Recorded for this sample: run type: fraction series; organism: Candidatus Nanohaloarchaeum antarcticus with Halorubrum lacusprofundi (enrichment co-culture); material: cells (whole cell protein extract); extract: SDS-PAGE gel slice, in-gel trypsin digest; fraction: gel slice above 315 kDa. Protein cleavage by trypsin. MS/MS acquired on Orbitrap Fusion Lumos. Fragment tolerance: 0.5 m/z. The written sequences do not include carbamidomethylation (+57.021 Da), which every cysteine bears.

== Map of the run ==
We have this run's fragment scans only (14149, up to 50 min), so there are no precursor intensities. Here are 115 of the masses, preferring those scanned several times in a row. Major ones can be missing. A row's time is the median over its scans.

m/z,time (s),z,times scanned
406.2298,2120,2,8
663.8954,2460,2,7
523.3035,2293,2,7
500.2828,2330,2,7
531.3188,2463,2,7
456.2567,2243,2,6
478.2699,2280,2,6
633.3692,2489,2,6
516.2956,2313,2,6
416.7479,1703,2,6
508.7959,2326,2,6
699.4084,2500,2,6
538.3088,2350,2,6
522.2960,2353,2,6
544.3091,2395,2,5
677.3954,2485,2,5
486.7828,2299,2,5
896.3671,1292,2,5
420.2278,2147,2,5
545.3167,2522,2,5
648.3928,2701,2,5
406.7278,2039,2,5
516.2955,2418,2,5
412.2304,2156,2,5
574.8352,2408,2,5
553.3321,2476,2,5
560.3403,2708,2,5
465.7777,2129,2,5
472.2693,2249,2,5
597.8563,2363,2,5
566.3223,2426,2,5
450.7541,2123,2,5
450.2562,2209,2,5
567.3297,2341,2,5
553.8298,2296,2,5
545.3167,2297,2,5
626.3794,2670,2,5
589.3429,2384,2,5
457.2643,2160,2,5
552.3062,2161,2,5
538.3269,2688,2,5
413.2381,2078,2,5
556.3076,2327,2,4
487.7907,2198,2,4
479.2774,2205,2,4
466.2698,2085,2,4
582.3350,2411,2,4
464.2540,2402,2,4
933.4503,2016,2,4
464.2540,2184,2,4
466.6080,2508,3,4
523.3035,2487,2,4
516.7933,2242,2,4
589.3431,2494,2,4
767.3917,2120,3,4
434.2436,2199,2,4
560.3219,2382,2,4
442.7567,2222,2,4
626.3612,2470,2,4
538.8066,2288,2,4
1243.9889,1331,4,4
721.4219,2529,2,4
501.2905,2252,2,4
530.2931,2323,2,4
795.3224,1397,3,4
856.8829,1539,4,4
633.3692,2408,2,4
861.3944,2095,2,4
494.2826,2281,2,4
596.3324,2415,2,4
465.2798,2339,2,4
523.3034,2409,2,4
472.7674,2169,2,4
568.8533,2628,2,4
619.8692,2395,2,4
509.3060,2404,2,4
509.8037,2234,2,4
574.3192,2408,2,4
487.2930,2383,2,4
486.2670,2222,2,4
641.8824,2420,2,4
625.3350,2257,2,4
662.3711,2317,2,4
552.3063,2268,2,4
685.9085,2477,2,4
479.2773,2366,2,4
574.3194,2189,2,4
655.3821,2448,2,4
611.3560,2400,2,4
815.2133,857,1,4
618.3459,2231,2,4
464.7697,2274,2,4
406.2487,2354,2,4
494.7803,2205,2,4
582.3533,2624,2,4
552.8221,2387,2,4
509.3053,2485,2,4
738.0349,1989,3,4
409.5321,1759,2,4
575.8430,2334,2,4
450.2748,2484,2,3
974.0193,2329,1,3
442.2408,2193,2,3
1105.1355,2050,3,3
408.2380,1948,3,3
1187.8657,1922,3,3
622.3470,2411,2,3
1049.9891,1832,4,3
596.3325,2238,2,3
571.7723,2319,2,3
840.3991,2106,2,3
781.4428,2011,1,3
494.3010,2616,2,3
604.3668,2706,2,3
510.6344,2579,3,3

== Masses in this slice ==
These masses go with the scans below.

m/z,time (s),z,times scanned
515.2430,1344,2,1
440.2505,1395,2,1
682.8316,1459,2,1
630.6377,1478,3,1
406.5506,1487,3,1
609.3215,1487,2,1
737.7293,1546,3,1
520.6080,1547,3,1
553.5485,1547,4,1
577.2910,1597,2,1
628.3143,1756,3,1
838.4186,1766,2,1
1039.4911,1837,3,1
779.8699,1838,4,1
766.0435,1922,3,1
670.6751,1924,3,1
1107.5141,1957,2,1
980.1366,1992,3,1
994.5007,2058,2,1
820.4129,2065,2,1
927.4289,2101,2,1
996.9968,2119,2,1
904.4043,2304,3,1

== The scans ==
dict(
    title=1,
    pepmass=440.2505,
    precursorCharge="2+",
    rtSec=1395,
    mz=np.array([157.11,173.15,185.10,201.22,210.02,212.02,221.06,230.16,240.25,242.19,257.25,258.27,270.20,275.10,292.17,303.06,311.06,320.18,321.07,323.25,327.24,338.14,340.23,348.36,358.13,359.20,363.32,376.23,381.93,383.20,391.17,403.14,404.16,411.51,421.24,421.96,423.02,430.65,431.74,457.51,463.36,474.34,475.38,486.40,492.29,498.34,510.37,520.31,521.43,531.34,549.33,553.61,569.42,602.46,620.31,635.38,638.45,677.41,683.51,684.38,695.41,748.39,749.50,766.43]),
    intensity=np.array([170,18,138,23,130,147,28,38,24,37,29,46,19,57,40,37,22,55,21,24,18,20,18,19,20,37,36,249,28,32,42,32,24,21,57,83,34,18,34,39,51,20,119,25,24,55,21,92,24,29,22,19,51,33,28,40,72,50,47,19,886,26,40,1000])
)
Best candidate: IAGYVTQK
Reliability: high, 98%
Peak assignments: {"157.11": "a2", "185.10": "b2", "242.19": "b3", "275.10": "y2", "359.20": "y3-NH3", "376.23": "y3", "475.38": "y4", "620.31": "y5-H2O", "638.45": "y5", "677.41": "y6-H2O", "695.41": "y6", "748.39": "y7-H2O", "766.43": "y7"}

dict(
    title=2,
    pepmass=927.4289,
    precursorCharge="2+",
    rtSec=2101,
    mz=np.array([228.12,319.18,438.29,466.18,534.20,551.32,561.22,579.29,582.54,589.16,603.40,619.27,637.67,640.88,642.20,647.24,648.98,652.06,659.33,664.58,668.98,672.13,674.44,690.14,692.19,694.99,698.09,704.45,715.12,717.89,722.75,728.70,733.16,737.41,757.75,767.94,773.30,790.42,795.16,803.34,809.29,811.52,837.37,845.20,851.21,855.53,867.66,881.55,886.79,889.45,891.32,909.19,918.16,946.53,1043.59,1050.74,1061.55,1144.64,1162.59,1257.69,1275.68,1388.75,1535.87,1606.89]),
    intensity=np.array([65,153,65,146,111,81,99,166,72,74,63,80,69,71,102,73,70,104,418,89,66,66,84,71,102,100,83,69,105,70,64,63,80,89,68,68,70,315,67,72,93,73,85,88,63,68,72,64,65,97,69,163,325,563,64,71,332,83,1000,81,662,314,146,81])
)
Best candidate: no reliable match

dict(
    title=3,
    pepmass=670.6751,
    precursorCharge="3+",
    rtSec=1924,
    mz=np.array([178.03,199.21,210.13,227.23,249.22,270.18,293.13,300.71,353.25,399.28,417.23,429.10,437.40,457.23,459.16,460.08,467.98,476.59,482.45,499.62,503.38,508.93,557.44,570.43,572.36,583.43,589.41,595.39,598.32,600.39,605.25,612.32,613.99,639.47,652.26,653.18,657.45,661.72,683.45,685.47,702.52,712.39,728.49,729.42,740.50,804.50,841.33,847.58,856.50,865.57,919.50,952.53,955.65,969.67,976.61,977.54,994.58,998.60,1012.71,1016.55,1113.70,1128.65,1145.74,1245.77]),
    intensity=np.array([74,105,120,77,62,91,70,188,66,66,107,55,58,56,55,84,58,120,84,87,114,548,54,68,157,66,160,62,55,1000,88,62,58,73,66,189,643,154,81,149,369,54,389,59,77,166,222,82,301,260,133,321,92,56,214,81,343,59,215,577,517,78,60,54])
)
Best candidate: QHPILLYEPDGM(ox)PGTLGR
Reliability: high, 99%
Peak assignments: {"249.22": "b2-NH3", "300.71": "y6++", "503.38": "y5", "508.93": "y10++", "572.36": "b5-NH3", "583.43": "y6-NH3", "589.41": "b5", "600.39": "y6", "685.47": "b6-NH3", "702.52": "b6", "804.50": "y8", "847.58": "b7-H2O", "865.57": "b7", "919.50": "y9", "976.61": "b8-H2O", "994.58": "b8", "998.60": "y10-H2O", "1016.55": "y10", "1128.65": "y11-NH3", "1145.74": "y11", "1245.77": "b11-H2O"}

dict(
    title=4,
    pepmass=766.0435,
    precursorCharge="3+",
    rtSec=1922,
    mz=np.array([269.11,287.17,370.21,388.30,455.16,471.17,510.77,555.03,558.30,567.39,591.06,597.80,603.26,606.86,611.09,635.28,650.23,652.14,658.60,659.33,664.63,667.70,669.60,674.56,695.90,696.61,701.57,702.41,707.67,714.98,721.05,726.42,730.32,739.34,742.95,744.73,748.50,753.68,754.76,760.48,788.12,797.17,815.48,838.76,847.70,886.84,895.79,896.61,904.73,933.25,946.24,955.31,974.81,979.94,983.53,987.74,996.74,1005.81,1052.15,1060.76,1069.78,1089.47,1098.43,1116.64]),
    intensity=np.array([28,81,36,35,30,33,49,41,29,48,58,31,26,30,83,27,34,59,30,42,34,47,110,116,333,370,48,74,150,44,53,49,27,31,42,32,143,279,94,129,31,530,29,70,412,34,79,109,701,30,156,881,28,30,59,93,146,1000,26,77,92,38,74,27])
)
Best candidate: TGQTTNTSDGLSNPFTTIERR
Reliability: high, 99%
Peak assignments: {"269.11": "b3-H2O", "287.17": "b3", "370.21": "b4-H2O", "471.17": "b5-H2O", "603.26": "b6", "611.09": "y10++", "674.56": "y5", "695.90": "y12++", "753.68": "y13++", "760.48": "precursor-H2O+++", "797.17": "y14++", "847.70": "y15++", "904.73": "y16++", "946.24": "y17-H2O++ or b10-NH3", "955.31": "y17++", "983.53": "b19++", "996.74": "y18-H2O++", "1005.81": "y18++", "1069.78": "y19++"}

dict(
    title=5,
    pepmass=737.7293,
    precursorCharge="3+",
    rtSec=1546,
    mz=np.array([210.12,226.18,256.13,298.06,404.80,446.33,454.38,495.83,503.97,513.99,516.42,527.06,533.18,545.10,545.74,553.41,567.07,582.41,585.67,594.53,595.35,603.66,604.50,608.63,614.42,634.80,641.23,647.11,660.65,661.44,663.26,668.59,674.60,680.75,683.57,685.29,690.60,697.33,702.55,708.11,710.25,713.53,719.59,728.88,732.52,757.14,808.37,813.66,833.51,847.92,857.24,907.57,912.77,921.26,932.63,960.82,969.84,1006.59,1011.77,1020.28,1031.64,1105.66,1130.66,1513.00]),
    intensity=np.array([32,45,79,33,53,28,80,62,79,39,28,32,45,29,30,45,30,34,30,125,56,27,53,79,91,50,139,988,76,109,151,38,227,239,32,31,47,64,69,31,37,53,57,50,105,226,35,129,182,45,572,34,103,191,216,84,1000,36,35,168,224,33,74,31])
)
Best candidate: ATTPQSLSGTHVVVTAGATKER
Reliability: high, 99%
Peak assignments: {"256.13": "b3-H2O", "604.50": "y5", "614.42": "y18+++", "647.11": "y19+++", "661.44": "y6", "680.75": "y20+++ or b14-H2O++", "713.53": "y14++", "732.52": "y7", "757.14": "y15++", "813.66": "y16++", "833.51": "y8", "857.24": "y17++", "921.26": "y18++", "932.63": "y9", "960.82": "y19-H2O++", "969.84": "y19++", "1020.28": "y20++", "1031.64": "y10", "1130.66": "y11", "1513.00": "y15"}

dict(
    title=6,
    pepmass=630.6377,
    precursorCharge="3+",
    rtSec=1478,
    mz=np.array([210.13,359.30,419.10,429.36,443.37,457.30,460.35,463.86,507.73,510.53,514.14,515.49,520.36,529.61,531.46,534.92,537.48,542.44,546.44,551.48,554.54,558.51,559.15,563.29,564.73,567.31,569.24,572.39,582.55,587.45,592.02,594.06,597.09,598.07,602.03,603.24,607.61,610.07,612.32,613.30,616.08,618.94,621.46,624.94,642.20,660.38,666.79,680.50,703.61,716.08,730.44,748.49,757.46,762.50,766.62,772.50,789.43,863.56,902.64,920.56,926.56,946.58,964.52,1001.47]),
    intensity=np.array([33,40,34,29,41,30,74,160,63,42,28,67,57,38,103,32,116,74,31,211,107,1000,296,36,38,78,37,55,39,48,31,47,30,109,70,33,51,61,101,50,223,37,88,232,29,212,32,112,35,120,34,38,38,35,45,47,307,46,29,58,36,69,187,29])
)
Best candidate: TDIRFETTHEEATPSR
Reliability: high, 99%
Peak assignments: {"359.30": "y3", "460.35": "y4", "463.86": "y8++", "531.46": "y5", "551.48": "b9++", "558.51": "y14+++", "616.08": "b10++", "624.94": "precursor-H2O+++", "660.38": "y6", "680.50": "b11++", "716.08": "b12++", "762.50": "b6", "789.43": "y7", "863.56": "b7", "926.56": "y8", "964.52": "b8"}

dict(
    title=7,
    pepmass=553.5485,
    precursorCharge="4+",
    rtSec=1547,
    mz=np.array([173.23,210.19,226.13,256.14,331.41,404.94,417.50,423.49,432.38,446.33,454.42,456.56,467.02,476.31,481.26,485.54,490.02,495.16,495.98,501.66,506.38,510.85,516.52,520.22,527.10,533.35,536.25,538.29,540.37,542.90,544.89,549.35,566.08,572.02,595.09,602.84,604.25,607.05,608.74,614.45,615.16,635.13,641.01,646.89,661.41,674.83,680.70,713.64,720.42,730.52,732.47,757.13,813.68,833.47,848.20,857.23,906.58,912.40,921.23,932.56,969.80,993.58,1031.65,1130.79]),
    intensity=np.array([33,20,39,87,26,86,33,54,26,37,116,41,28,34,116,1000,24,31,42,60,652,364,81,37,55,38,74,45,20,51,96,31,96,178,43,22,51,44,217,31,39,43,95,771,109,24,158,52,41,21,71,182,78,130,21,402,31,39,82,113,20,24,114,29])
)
The same neutral mass as scan 5, in a different charge state and at about the same time. The peaks in common include scan 5's y10, y11, y14++, y15++, y16++, y17++, y18++ and y19+++.
Best candidate: ATTPQSLSGTHVVVTAGATKER
Reliability: high, 99%
Peak assignments: {"173.23": "b2", "256.14": "b3-H2O", "331.41": "y6++", "432.38": "y3", "481.26": "b5-H2O", "516.52": "y10++", "533.35": "y4", "566.08": "y11++", "572.02": "y17+++", "646.89": "y19+++", "661.41": "y6", "680.70": "y20+++ or b14-H2O++", "713.64": "y14++", "732.47": "y7", "757.13": "y15++", "813.68": "y16++", "833.47": "y8", "857.23": "y17++", "921.23": "y18++", "932.56": "y9", "1031.65": "y10", "1130.79": "y11"}

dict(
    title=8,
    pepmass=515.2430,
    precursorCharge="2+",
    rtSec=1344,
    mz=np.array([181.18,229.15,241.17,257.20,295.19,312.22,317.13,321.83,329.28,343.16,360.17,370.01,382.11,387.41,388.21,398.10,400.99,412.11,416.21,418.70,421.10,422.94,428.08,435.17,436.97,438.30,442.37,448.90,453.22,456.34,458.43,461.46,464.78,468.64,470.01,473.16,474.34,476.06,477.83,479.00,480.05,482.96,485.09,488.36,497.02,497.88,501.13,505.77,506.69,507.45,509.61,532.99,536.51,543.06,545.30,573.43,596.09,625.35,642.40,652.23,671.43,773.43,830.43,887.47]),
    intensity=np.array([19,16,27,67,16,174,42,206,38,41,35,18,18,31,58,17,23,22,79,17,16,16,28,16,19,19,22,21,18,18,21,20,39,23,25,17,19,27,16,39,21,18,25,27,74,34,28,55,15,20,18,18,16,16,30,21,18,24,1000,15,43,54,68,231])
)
Best candidate: AAGGMPESPGR
Reliability: high, 99%
Peak assignments: {"257.20": "b4", "312.22": "y3-NH3", "321.83": "y6++", "329.28": "y3", "388.21": "b5", "416.21": "y4", "545.30": "y5", "625.35": "y6-NH3", "642.40": "y6", "773.43": "y7", "830.43": "y8", "887.47": "y9"}

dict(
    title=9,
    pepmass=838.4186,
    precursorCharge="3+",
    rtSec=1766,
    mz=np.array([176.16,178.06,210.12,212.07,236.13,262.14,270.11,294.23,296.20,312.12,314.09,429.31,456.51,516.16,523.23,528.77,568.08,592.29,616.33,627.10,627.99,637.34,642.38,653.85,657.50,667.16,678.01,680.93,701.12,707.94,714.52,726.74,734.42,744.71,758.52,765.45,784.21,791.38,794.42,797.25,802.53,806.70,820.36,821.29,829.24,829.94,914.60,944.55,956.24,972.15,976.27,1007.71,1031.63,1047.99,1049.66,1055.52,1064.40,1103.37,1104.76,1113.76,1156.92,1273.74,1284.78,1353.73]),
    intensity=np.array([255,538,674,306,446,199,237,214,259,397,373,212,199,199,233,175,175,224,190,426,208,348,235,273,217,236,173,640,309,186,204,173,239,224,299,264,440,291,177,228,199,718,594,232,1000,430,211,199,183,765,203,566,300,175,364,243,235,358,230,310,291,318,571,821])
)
Best candidate: ISSVLAGGSCRAPSTYGGGLSVSSSR
Reliability: medium, 80%
Peak assignments: {"262.14": "y2", "270.11": "b3-H2O", "678.01": "y14++", "791.38": "y16++", "972.15": "y20++", "1007.71": "y21++", "1064.40": "y22++", "1104.76": "y23-H2O++", "1113.76": "y23++", "1156.92": "y24++"}

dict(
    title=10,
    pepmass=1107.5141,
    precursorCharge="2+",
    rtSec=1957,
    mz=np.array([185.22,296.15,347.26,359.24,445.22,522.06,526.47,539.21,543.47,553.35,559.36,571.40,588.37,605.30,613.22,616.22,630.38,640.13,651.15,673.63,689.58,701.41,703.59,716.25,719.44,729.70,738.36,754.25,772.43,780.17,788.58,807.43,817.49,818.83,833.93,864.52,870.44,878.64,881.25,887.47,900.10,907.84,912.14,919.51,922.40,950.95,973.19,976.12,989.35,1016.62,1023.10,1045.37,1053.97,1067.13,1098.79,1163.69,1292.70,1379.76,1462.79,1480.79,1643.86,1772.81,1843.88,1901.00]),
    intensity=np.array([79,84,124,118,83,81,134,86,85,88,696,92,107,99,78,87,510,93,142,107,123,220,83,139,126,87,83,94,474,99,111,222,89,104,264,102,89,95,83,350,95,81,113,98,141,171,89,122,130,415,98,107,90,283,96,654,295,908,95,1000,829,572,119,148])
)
Best candidate: LVTGAEYTSEFEDAAAPDATR
Reliability: high, 99%
Peak assignments: {"185.22": "a2", "296.15": "b3-H2O", "347.26": "y3", "445.22": "y4-NH3", "543.47": "a6", "553.35": "b6-H2O", "559.36": "y5", "571.40": "b6", "613.22": "y6-NH3", "630.38": "y6", "701.41": "y7", "716.25": "b7-H2O", "772.43": "y8", "807.43": "a8", "817.49": "b8-H2O", "870.44": "y9-NH3", "887.47": "y9", "922.40": "b9", "950.95": "y18++", "1016.62": "y10", "1098.79": "precursor-H2O++", "1163.69": "y11", "1292.70": "y12", "1379.76": "y13", "1462.79": "y14-H2O", "1480.79": "y14", "1643.86": "y15", "1772.81": "y16", "1843.88": "y17", "1901.00": "y18"}

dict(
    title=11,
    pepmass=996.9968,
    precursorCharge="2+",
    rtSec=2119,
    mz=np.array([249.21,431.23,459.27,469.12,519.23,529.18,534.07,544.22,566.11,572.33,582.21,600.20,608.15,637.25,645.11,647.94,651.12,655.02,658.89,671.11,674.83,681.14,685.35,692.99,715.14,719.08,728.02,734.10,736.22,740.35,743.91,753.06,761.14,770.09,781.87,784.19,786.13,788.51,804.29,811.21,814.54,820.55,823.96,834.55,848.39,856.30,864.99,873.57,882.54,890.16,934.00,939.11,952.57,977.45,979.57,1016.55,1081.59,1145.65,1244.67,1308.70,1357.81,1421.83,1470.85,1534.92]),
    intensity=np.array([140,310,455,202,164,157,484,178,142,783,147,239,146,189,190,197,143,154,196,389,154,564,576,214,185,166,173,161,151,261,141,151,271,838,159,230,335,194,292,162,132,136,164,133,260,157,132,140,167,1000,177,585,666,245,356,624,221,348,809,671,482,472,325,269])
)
Against scan 3, the neutral mass is about 17.02 Da lighter. Recurring here: scan 3's y6, y8, y10 and y11. Moved by the same mass: scan 3's b5 to 572.33, b6 to 685.35, b7 to 848.39, b8 to 977.45.
Best candidate: (pyro)-QHPILLYEPDGM(ox)PGTLGR
Reliability: high, 99%
Peak assignments: {"249.21": "b2", "431.23": "a4", "459.27": "b4", "572.33": "b5", "600.20": "y6", "655.02": "y12++", "685.35": "b6", "804.29": "y8", "820.55": "a7", "848.39": "b7", "977.45": "b8", "1016.55": "y10", "1145.65": "y11", "1308.70": "y12", "1421.83": "y13", "1534.92": "y14"}

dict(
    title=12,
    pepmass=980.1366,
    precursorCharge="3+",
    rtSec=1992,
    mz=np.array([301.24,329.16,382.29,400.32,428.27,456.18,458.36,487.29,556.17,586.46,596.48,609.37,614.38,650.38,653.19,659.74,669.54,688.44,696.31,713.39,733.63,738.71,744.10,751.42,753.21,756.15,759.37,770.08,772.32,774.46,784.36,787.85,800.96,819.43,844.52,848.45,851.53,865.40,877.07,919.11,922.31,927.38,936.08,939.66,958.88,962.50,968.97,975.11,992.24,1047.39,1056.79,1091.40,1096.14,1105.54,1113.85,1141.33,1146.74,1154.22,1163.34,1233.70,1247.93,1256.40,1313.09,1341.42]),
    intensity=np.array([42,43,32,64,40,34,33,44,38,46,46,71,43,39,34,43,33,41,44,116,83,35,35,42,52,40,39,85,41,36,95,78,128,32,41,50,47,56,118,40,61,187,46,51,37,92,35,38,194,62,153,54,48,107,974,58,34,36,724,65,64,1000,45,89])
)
Best candidate: VGTGIWVNEETGETFTGGAYRPETPGGR
Reliability: high, 99%
Peak assignments: {"428.27": "b5", "487.29": "y5", "614.38": "b6", "713.39": "y7 or b7", "733.63": "y14++", "770.08": "y22-H2O+++ or y22-NH3+++", "784.36": "y15++", "848.45": "y16++", "851.53": "y8-H2O", "877.07": "y17++", "927.38": "y18++", "992.24": "y19++", "1056.79": "y20++", "1113.85": "y21++ or b21++", "1163.34": "y22++", "1256.40": "y23++", "1341.42": "y25++"}

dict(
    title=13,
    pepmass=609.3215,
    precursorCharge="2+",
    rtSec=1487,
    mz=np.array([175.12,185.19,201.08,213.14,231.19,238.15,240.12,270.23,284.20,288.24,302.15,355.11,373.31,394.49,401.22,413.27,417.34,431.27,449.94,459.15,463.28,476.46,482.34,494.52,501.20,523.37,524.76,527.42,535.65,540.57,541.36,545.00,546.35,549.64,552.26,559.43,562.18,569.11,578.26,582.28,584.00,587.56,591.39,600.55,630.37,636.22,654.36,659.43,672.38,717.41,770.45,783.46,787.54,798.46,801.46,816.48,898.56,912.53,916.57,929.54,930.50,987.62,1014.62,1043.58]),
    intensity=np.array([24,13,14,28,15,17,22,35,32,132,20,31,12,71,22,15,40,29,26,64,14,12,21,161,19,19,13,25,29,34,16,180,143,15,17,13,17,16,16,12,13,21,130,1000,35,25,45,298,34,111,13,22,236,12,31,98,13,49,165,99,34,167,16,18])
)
Best candidate: ETAEKLEEIR
Reliability: high, 99%
Peak assignments: {"175.12": "y1", "213.14": "b2-H2O", "270.23": "y2-H2O", "284.20": "b3-H2O", "288.24": "y2", "302.15": "b3", "394.49": "y6++", "401.22": "b7++", "417.34": "y3", "431.27": "b4", "494.52": "y8++", "545.00": "y9++", "546.35": "y4", "600.55": "precursor-H2O++", "654.36": "b6-H2O", "659.43": "y5", "672.38": "b6", "783.46": "b7-H2O", "787.54": "y6", "801.46": "b7", "912.53": "b8-H2O", "916.57": "y7", "930.50": "b8", "987.62": "y8", "1043.58": "b9"}

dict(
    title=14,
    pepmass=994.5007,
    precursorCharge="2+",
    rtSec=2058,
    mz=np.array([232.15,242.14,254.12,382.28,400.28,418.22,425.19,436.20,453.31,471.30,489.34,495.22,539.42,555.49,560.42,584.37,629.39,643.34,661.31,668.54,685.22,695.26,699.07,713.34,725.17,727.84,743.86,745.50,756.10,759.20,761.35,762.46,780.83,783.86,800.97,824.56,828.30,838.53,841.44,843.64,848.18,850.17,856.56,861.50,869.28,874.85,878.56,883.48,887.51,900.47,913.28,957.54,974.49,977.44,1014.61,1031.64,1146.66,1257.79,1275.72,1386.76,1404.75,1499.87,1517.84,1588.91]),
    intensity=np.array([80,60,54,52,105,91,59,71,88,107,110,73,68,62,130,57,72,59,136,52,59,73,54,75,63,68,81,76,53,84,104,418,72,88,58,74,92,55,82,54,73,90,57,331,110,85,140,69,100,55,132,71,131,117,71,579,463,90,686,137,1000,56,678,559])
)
Best candidate: ASLQALEEDGLVTTAAGEGR
Reliability: high, 99%
Peak assignments: {"232.15": "y2", "254.12": "b3-H2O", "382.28": "b4-H2O", "400.28": "b4", "418.22": "y4", "453.31": "b5-H2O", "471.30": "b5", "489.34": "y5", "560.42": "y6", "584.37": "b6", "629.39": "y13-H2O++", "643.34": "y7-H2O", "661.31": "y7", "713.34": "b7", "745.50": "y8-NH3", "762.46": "y8", "824.56": "b8-H2O", "843.64": "y9-H2O", "850.17": "y17-H2O++", "861.50": "y9", "974.49": "y10", "1031.64": "y11", "1146.66": "y12", "1275.72": "y13", "1386.76": "y14-H2O", "1404.75": "y14", "1499.87": "b15", "1517.84": "y15", "1588.91": "y16"}

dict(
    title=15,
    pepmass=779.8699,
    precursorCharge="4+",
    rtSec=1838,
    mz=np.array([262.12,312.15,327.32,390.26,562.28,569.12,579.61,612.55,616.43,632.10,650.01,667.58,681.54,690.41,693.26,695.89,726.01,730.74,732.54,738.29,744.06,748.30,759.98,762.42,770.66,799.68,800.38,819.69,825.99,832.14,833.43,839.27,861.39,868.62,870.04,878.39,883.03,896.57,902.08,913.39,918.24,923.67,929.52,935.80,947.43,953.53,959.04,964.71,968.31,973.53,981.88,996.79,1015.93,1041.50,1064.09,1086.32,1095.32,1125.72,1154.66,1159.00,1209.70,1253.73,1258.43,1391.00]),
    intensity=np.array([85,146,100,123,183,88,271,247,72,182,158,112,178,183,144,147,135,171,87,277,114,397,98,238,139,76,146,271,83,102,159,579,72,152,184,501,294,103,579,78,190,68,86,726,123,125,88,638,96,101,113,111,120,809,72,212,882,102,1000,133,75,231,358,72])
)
Best candidate: AGPSTGMPTKPEQSDLEHVLYTSQGDSQR
Reliability: high, 99%
Peak assignments: {"390.26": "y3", "562.28": "y5", "612.55": "y16+++", "690.41": "y6", "695.89": "y12++", "730.74": "y19+++", "799.68": "b16++", "800.38": "b9", "839.27": "y22+++", "861.39": "y8-NH3", "878.39": "y8", "883.03": "y23+++", "902.08": "y24+++", "918.24": "y16++", "923.67": "b18-H2O++", "935.80": "y25+++", "964.71": "y26+++", "1015.93": "y28+++", "1041.50": "y9", "1095.32": "y19++", "1154.66": "y10 or b12", "1159.00": "y20++", "1209.70": "y21++", "1253.73": "y11", "1258.43": "y22++"}

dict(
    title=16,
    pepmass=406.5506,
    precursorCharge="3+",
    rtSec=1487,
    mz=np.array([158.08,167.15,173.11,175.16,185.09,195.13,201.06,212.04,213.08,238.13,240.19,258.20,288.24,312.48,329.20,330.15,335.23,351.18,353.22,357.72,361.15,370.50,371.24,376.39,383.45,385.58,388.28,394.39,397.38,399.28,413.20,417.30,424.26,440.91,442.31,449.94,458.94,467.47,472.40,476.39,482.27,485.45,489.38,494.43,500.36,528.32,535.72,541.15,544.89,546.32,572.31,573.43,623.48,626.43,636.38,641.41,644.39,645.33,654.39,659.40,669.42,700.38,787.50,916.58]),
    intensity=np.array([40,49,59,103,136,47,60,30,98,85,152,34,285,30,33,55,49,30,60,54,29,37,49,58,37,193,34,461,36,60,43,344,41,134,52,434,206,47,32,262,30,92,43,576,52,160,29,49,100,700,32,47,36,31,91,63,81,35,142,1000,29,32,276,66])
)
Same neutral mass as scan 13, in a different charge state and at about the same time. Shared peaks include scan 13's y3, y4, y5, y6, y6++, y7, y8++ and y9++.
Best candidate: ETAEKLEEIR
Reliability: high, 99%
Peak assignments: {"158.08": "y1-NH3", "175.16": "y1", "213.08": "b2-H2O", "288.24": "y2", "394.39": "y6++", "399.28": "y3-H2O", "413.20": "b4-H2O", "417.30": "y3", "449.94": "y7-H2O++", "458.94": "y7++", "485.45": "y8-H2O++", "494.43": "y8++", "528.32": "y4-H2O", "544.89": "y9++", "546.32": "y4", "641.41": "y5-H2O", "654.39": "b6-H2O", "659.40": "y5", "787.50": "y6", "916.58": "y7"}

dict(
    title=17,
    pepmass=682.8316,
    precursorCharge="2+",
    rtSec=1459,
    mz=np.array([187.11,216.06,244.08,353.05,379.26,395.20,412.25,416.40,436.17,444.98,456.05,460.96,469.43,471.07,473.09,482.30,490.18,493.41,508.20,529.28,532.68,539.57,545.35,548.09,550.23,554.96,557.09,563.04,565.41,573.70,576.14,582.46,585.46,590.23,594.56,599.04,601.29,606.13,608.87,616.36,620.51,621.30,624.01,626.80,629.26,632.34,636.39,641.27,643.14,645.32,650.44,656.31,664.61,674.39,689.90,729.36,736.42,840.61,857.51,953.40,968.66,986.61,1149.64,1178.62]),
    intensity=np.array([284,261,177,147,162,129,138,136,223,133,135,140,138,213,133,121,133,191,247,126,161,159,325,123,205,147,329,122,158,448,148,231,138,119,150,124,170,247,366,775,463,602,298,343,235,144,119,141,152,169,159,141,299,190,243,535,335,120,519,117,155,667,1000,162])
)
Best candidate: unidentified

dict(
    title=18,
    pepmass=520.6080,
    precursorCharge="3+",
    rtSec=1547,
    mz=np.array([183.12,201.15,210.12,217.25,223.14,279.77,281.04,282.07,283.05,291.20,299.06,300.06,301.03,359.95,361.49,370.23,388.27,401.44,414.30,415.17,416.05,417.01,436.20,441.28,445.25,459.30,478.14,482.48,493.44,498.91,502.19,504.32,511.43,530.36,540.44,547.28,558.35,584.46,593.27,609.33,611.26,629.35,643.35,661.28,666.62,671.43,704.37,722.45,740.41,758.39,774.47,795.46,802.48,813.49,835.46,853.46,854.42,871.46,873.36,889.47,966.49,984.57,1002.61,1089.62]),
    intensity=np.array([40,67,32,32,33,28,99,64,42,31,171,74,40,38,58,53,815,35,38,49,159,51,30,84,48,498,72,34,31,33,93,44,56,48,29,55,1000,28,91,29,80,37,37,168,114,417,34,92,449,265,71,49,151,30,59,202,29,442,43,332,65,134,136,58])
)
Best candidate: EVNKGTEMIVAPGSK
Reliability: high, 99%
Peak assignments: {"201.15": "a2", "279.77": "y6++", "291.20": "y3", "370.23": "y4-H2O", "388.27": "y4", "441.28": "y5-H2O", "445.25": "b8++", "459.30": "y5", "502.19": "b9++", "540.44": "y6-H2O", "558.35": "y6", "609.33": "y12++", "629.35": "b6", "666.62": "y13++", "671.43": "y7", "740.41": "b7-H2O", "758.39": "b7", "802.48": "y8", "871.46": "b8-H2O", "889.47": "b8", "984.57": "b9-H2O", "1002.61": "b9", "1089.62": "y11"}

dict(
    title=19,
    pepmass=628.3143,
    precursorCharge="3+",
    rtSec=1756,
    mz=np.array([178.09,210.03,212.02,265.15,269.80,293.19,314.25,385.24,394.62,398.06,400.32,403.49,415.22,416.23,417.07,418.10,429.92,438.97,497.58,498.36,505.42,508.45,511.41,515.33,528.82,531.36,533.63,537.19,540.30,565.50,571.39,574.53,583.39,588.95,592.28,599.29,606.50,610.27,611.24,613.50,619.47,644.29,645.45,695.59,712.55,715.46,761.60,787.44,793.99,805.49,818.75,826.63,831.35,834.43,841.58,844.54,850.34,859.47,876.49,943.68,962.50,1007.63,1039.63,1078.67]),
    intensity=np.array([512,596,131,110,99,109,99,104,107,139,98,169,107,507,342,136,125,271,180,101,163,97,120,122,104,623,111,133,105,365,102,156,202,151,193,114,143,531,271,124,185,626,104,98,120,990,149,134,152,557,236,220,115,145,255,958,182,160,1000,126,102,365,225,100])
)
Best candidate: GGYKPTSNAYEALDIQR
Reliability: fairly high, 90%
Peak assignments: {"403.49": "b8++", "416.23": "y3", "429.92": "b9-H2O++", "438.97": "b9++", "511.41": "b10-H2O++", "531.36": "y4", "644.29": "y5", "645.45": "y5 isotope", "715.46": "y6", "787.44": "b8-H2O", "805.49": "b8", "844.54": "y7", "876.49": "b9", "1007.63": "y8", "1039.63": "b10", "1078.67": "y9"}

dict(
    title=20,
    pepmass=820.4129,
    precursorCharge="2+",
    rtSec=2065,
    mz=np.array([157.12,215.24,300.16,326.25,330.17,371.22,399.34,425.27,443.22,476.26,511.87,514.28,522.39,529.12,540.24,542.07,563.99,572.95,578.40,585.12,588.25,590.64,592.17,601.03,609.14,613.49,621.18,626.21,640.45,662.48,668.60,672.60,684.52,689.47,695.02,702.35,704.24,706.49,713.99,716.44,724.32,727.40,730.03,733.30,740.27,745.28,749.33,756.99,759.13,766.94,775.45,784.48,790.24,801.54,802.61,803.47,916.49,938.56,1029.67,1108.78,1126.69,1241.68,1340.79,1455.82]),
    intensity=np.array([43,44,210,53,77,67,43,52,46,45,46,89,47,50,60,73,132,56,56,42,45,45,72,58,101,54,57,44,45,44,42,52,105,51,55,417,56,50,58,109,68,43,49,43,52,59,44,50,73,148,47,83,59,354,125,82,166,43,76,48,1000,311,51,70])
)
Best candidate: ALDVDPLDVPETAER
Reliability: high, 99%
Peak assignments: {"300.16": "b3", "371.22": "a4", "399.34": "b4", "476.26": "y4", "514.28": "b5", "563.99": "y10++", "588.25": "y5-NH3", "684.52": "y6-H2O", "702.35": "y6", "706.49": "b7-H2O", "724.32": "b7", "784.48": "y7-NH3", "801.54": "y7", "802.61": "y7 isotope", "916.49": "y8", "938.56": "b9", "1029.67": "y9", "1126.69": "y10", "1241.68": "y11", "1340.79": "y12", "1455.82": "y13"}

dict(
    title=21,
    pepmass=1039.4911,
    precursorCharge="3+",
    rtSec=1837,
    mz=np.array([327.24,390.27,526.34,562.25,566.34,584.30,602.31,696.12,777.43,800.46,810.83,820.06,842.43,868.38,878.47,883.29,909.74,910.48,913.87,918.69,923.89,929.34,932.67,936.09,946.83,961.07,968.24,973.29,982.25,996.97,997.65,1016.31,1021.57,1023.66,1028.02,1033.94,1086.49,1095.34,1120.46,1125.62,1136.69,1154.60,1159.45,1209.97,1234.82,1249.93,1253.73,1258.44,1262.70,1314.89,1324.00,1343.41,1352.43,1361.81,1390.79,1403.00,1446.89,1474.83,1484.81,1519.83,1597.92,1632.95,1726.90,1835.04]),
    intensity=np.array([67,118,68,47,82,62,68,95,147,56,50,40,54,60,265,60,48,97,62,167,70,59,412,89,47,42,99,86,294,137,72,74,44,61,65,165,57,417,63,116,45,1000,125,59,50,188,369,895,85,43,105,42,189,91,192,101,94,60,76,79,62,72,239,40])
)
Same neutral mass as scan 15, in a different charge state and at about the same time. Recurring here: scan 15's y3, y5, y8, y11, y12++, y19++, y20++ and y22++.
Best candidate: AGPSTGMPTKPEQSDLEHVLYTSQGDSQR
Reliability: high, 99%
Peak assignments: {"390.27": "y3", "562.25": "y5", "584.30": "b7-H2O", "602.31": "b7", "696.12": "y12++", "777.43": "y7", "800.46": "b9", "878.47": "y8", "910.48": "b10-H2O", "932.67": "b18++", "973.29": "b19-H2O++ or y17-H2O++", "982.25": "y17++ or b19++", "996.97": "y27+++", "997.65": "a11", "1033.94": "precursor-H2O+++", "1095.34": "y19++", "1154.60": "y10 or b12", "1159.45": "y20++", "1253.73": "y11", "1258.44": "y22++", "1324.00": "y23++", "1352.43": "y24++", "1390.79": "y12", "1403.00": "y25++", "1484.81": "b15", "1519.83": "y13", "1597.92": "b16", "1632.95": "y14", "1726.90": "b17", "1835.04": "y16"}

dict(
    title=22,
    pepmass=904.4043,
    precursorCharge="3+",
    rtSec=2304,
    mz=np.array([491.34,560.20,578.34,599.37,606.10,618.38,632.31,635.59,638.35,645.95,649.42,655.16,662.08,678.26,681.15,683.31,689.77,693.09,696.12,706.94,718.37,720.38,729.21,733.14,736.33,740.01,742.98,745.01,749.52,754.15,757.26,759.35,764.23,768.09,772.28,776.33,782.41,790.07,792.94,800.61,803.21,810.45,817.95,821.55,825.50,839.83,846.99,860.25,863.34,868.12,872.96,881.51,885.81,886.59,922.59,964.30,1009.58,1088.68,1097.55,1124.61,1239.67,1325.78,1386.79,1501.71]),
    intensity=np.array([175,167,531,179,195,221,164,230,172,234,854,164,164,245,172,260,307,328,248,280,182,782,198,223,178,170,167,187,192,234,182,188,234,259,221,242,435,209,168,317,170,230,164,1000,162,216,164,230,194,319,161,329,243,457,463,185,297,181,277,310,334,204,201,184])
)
Best candidate: VGSDEFFVTDLDFDDSTTAASQTSR
Reliability: high, 99%
Peak assignments: {"491.34": "y4", "578.34": "y5", "649.42": "y6", "720.38": "y7", "782.41": "b7", "821.55": "y8", "881.51": "b8", "886.59": "b16-H2O++", "922.59": "y9", "1009.58": "y10", "1097.55": "b10", "1124.61": "y11", "1239.67": "y12", "1325.78": "b12", "1386.79": "y13", "1501.71": "y14"}

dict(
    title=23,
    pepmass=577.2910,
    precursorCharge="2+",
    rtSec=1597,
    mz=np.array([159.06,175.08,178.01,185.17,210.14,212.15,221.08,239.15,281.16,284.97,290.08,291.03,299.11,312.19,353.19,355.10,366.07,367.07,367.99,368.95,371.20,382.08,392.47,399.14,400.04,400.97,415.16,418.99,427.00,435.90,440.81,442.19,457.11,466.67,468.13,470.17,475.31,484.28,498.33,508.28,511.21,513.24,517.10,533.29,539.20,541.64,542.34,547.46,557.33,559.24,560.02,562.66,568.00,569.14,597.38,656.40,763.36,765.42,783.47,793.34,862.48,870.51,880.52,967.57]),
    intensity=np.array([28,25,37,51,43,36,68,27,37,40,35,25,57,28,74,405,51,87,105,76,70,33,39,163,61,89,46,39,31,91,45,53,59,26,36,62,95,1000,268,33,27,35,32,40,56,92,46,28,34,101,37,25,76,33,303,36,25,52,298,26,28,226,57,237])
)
Best candidate: ADPSWVVSHR
Reliability: high, 99%
Peak assignments: {"175.08": "y1", "312.19": "y2", "353.19": "b4-H2O", "371.20": "b4", "399.14": "y3", "400.04": "y3 isotope", "435.90": "y7++", "475.31": "y8-H2O++", "484.28": "y8++", "498.33": "y4", "539.20": "b5-H2O", "541.64": "y9++", "557.33": "b5", "597.38": "y5", "656.40": "b6", "765.42": "y6-H2O", "783.47": "y6", "870.51": "y7", "967.57": "y8"}

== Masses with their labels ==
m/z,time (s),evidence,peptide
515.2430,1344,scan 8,AAGGMPESPGR
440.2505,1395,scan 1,IAGYVTQK
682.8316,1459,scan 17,unlabelled
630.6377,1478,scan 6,TDIRFETTHEEATPSR
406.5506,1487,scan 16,ETAEKLEEIR
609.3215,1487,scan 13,ETAEKLEEIR
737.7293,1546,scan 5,ATTPQSLSGTHVVVTAGATKER
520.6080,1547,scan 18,EVNKGTEMIVAPGSK
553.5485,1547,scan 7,ATTPQSLSGTHVVVTAGATKER
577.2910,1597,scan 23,ADPSWVVSHR
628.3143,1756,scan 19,GGYKPTSNAYEALDIQR
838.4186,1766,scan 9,ISSVLAGGSCRAPSTYGGGLSVSSSR (uncertain)
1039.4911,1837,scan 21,AGPSTGMPTKPEQSDLEHVLYTSQGDSQR
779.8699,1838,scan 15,AGPSTGMPTKPEQSDLEHVLYTSQGDSQR
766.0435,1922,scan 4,TGQTTNTSDGLSNPFTTIERR
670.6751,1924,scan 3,QHPILLYEPDGM(ox)PGTLGR
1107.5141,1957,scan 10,LVTGAEYTSEFEDAAAPDATR
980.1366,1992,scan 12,VGTGIWVNEETGETFTGGAYRPETPGGR
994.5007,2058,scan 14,ASLQALEEDGLVTTAAGEGR
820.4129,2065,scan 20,ALDVDPLDVPETAER
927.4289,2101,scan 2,unlabelled
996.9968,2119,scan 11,(pyro)-QHPILLYEPDGM(ox)PGTLGR
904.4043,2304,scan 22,VGSDEFFVTDLDFDDSTTAASQTSR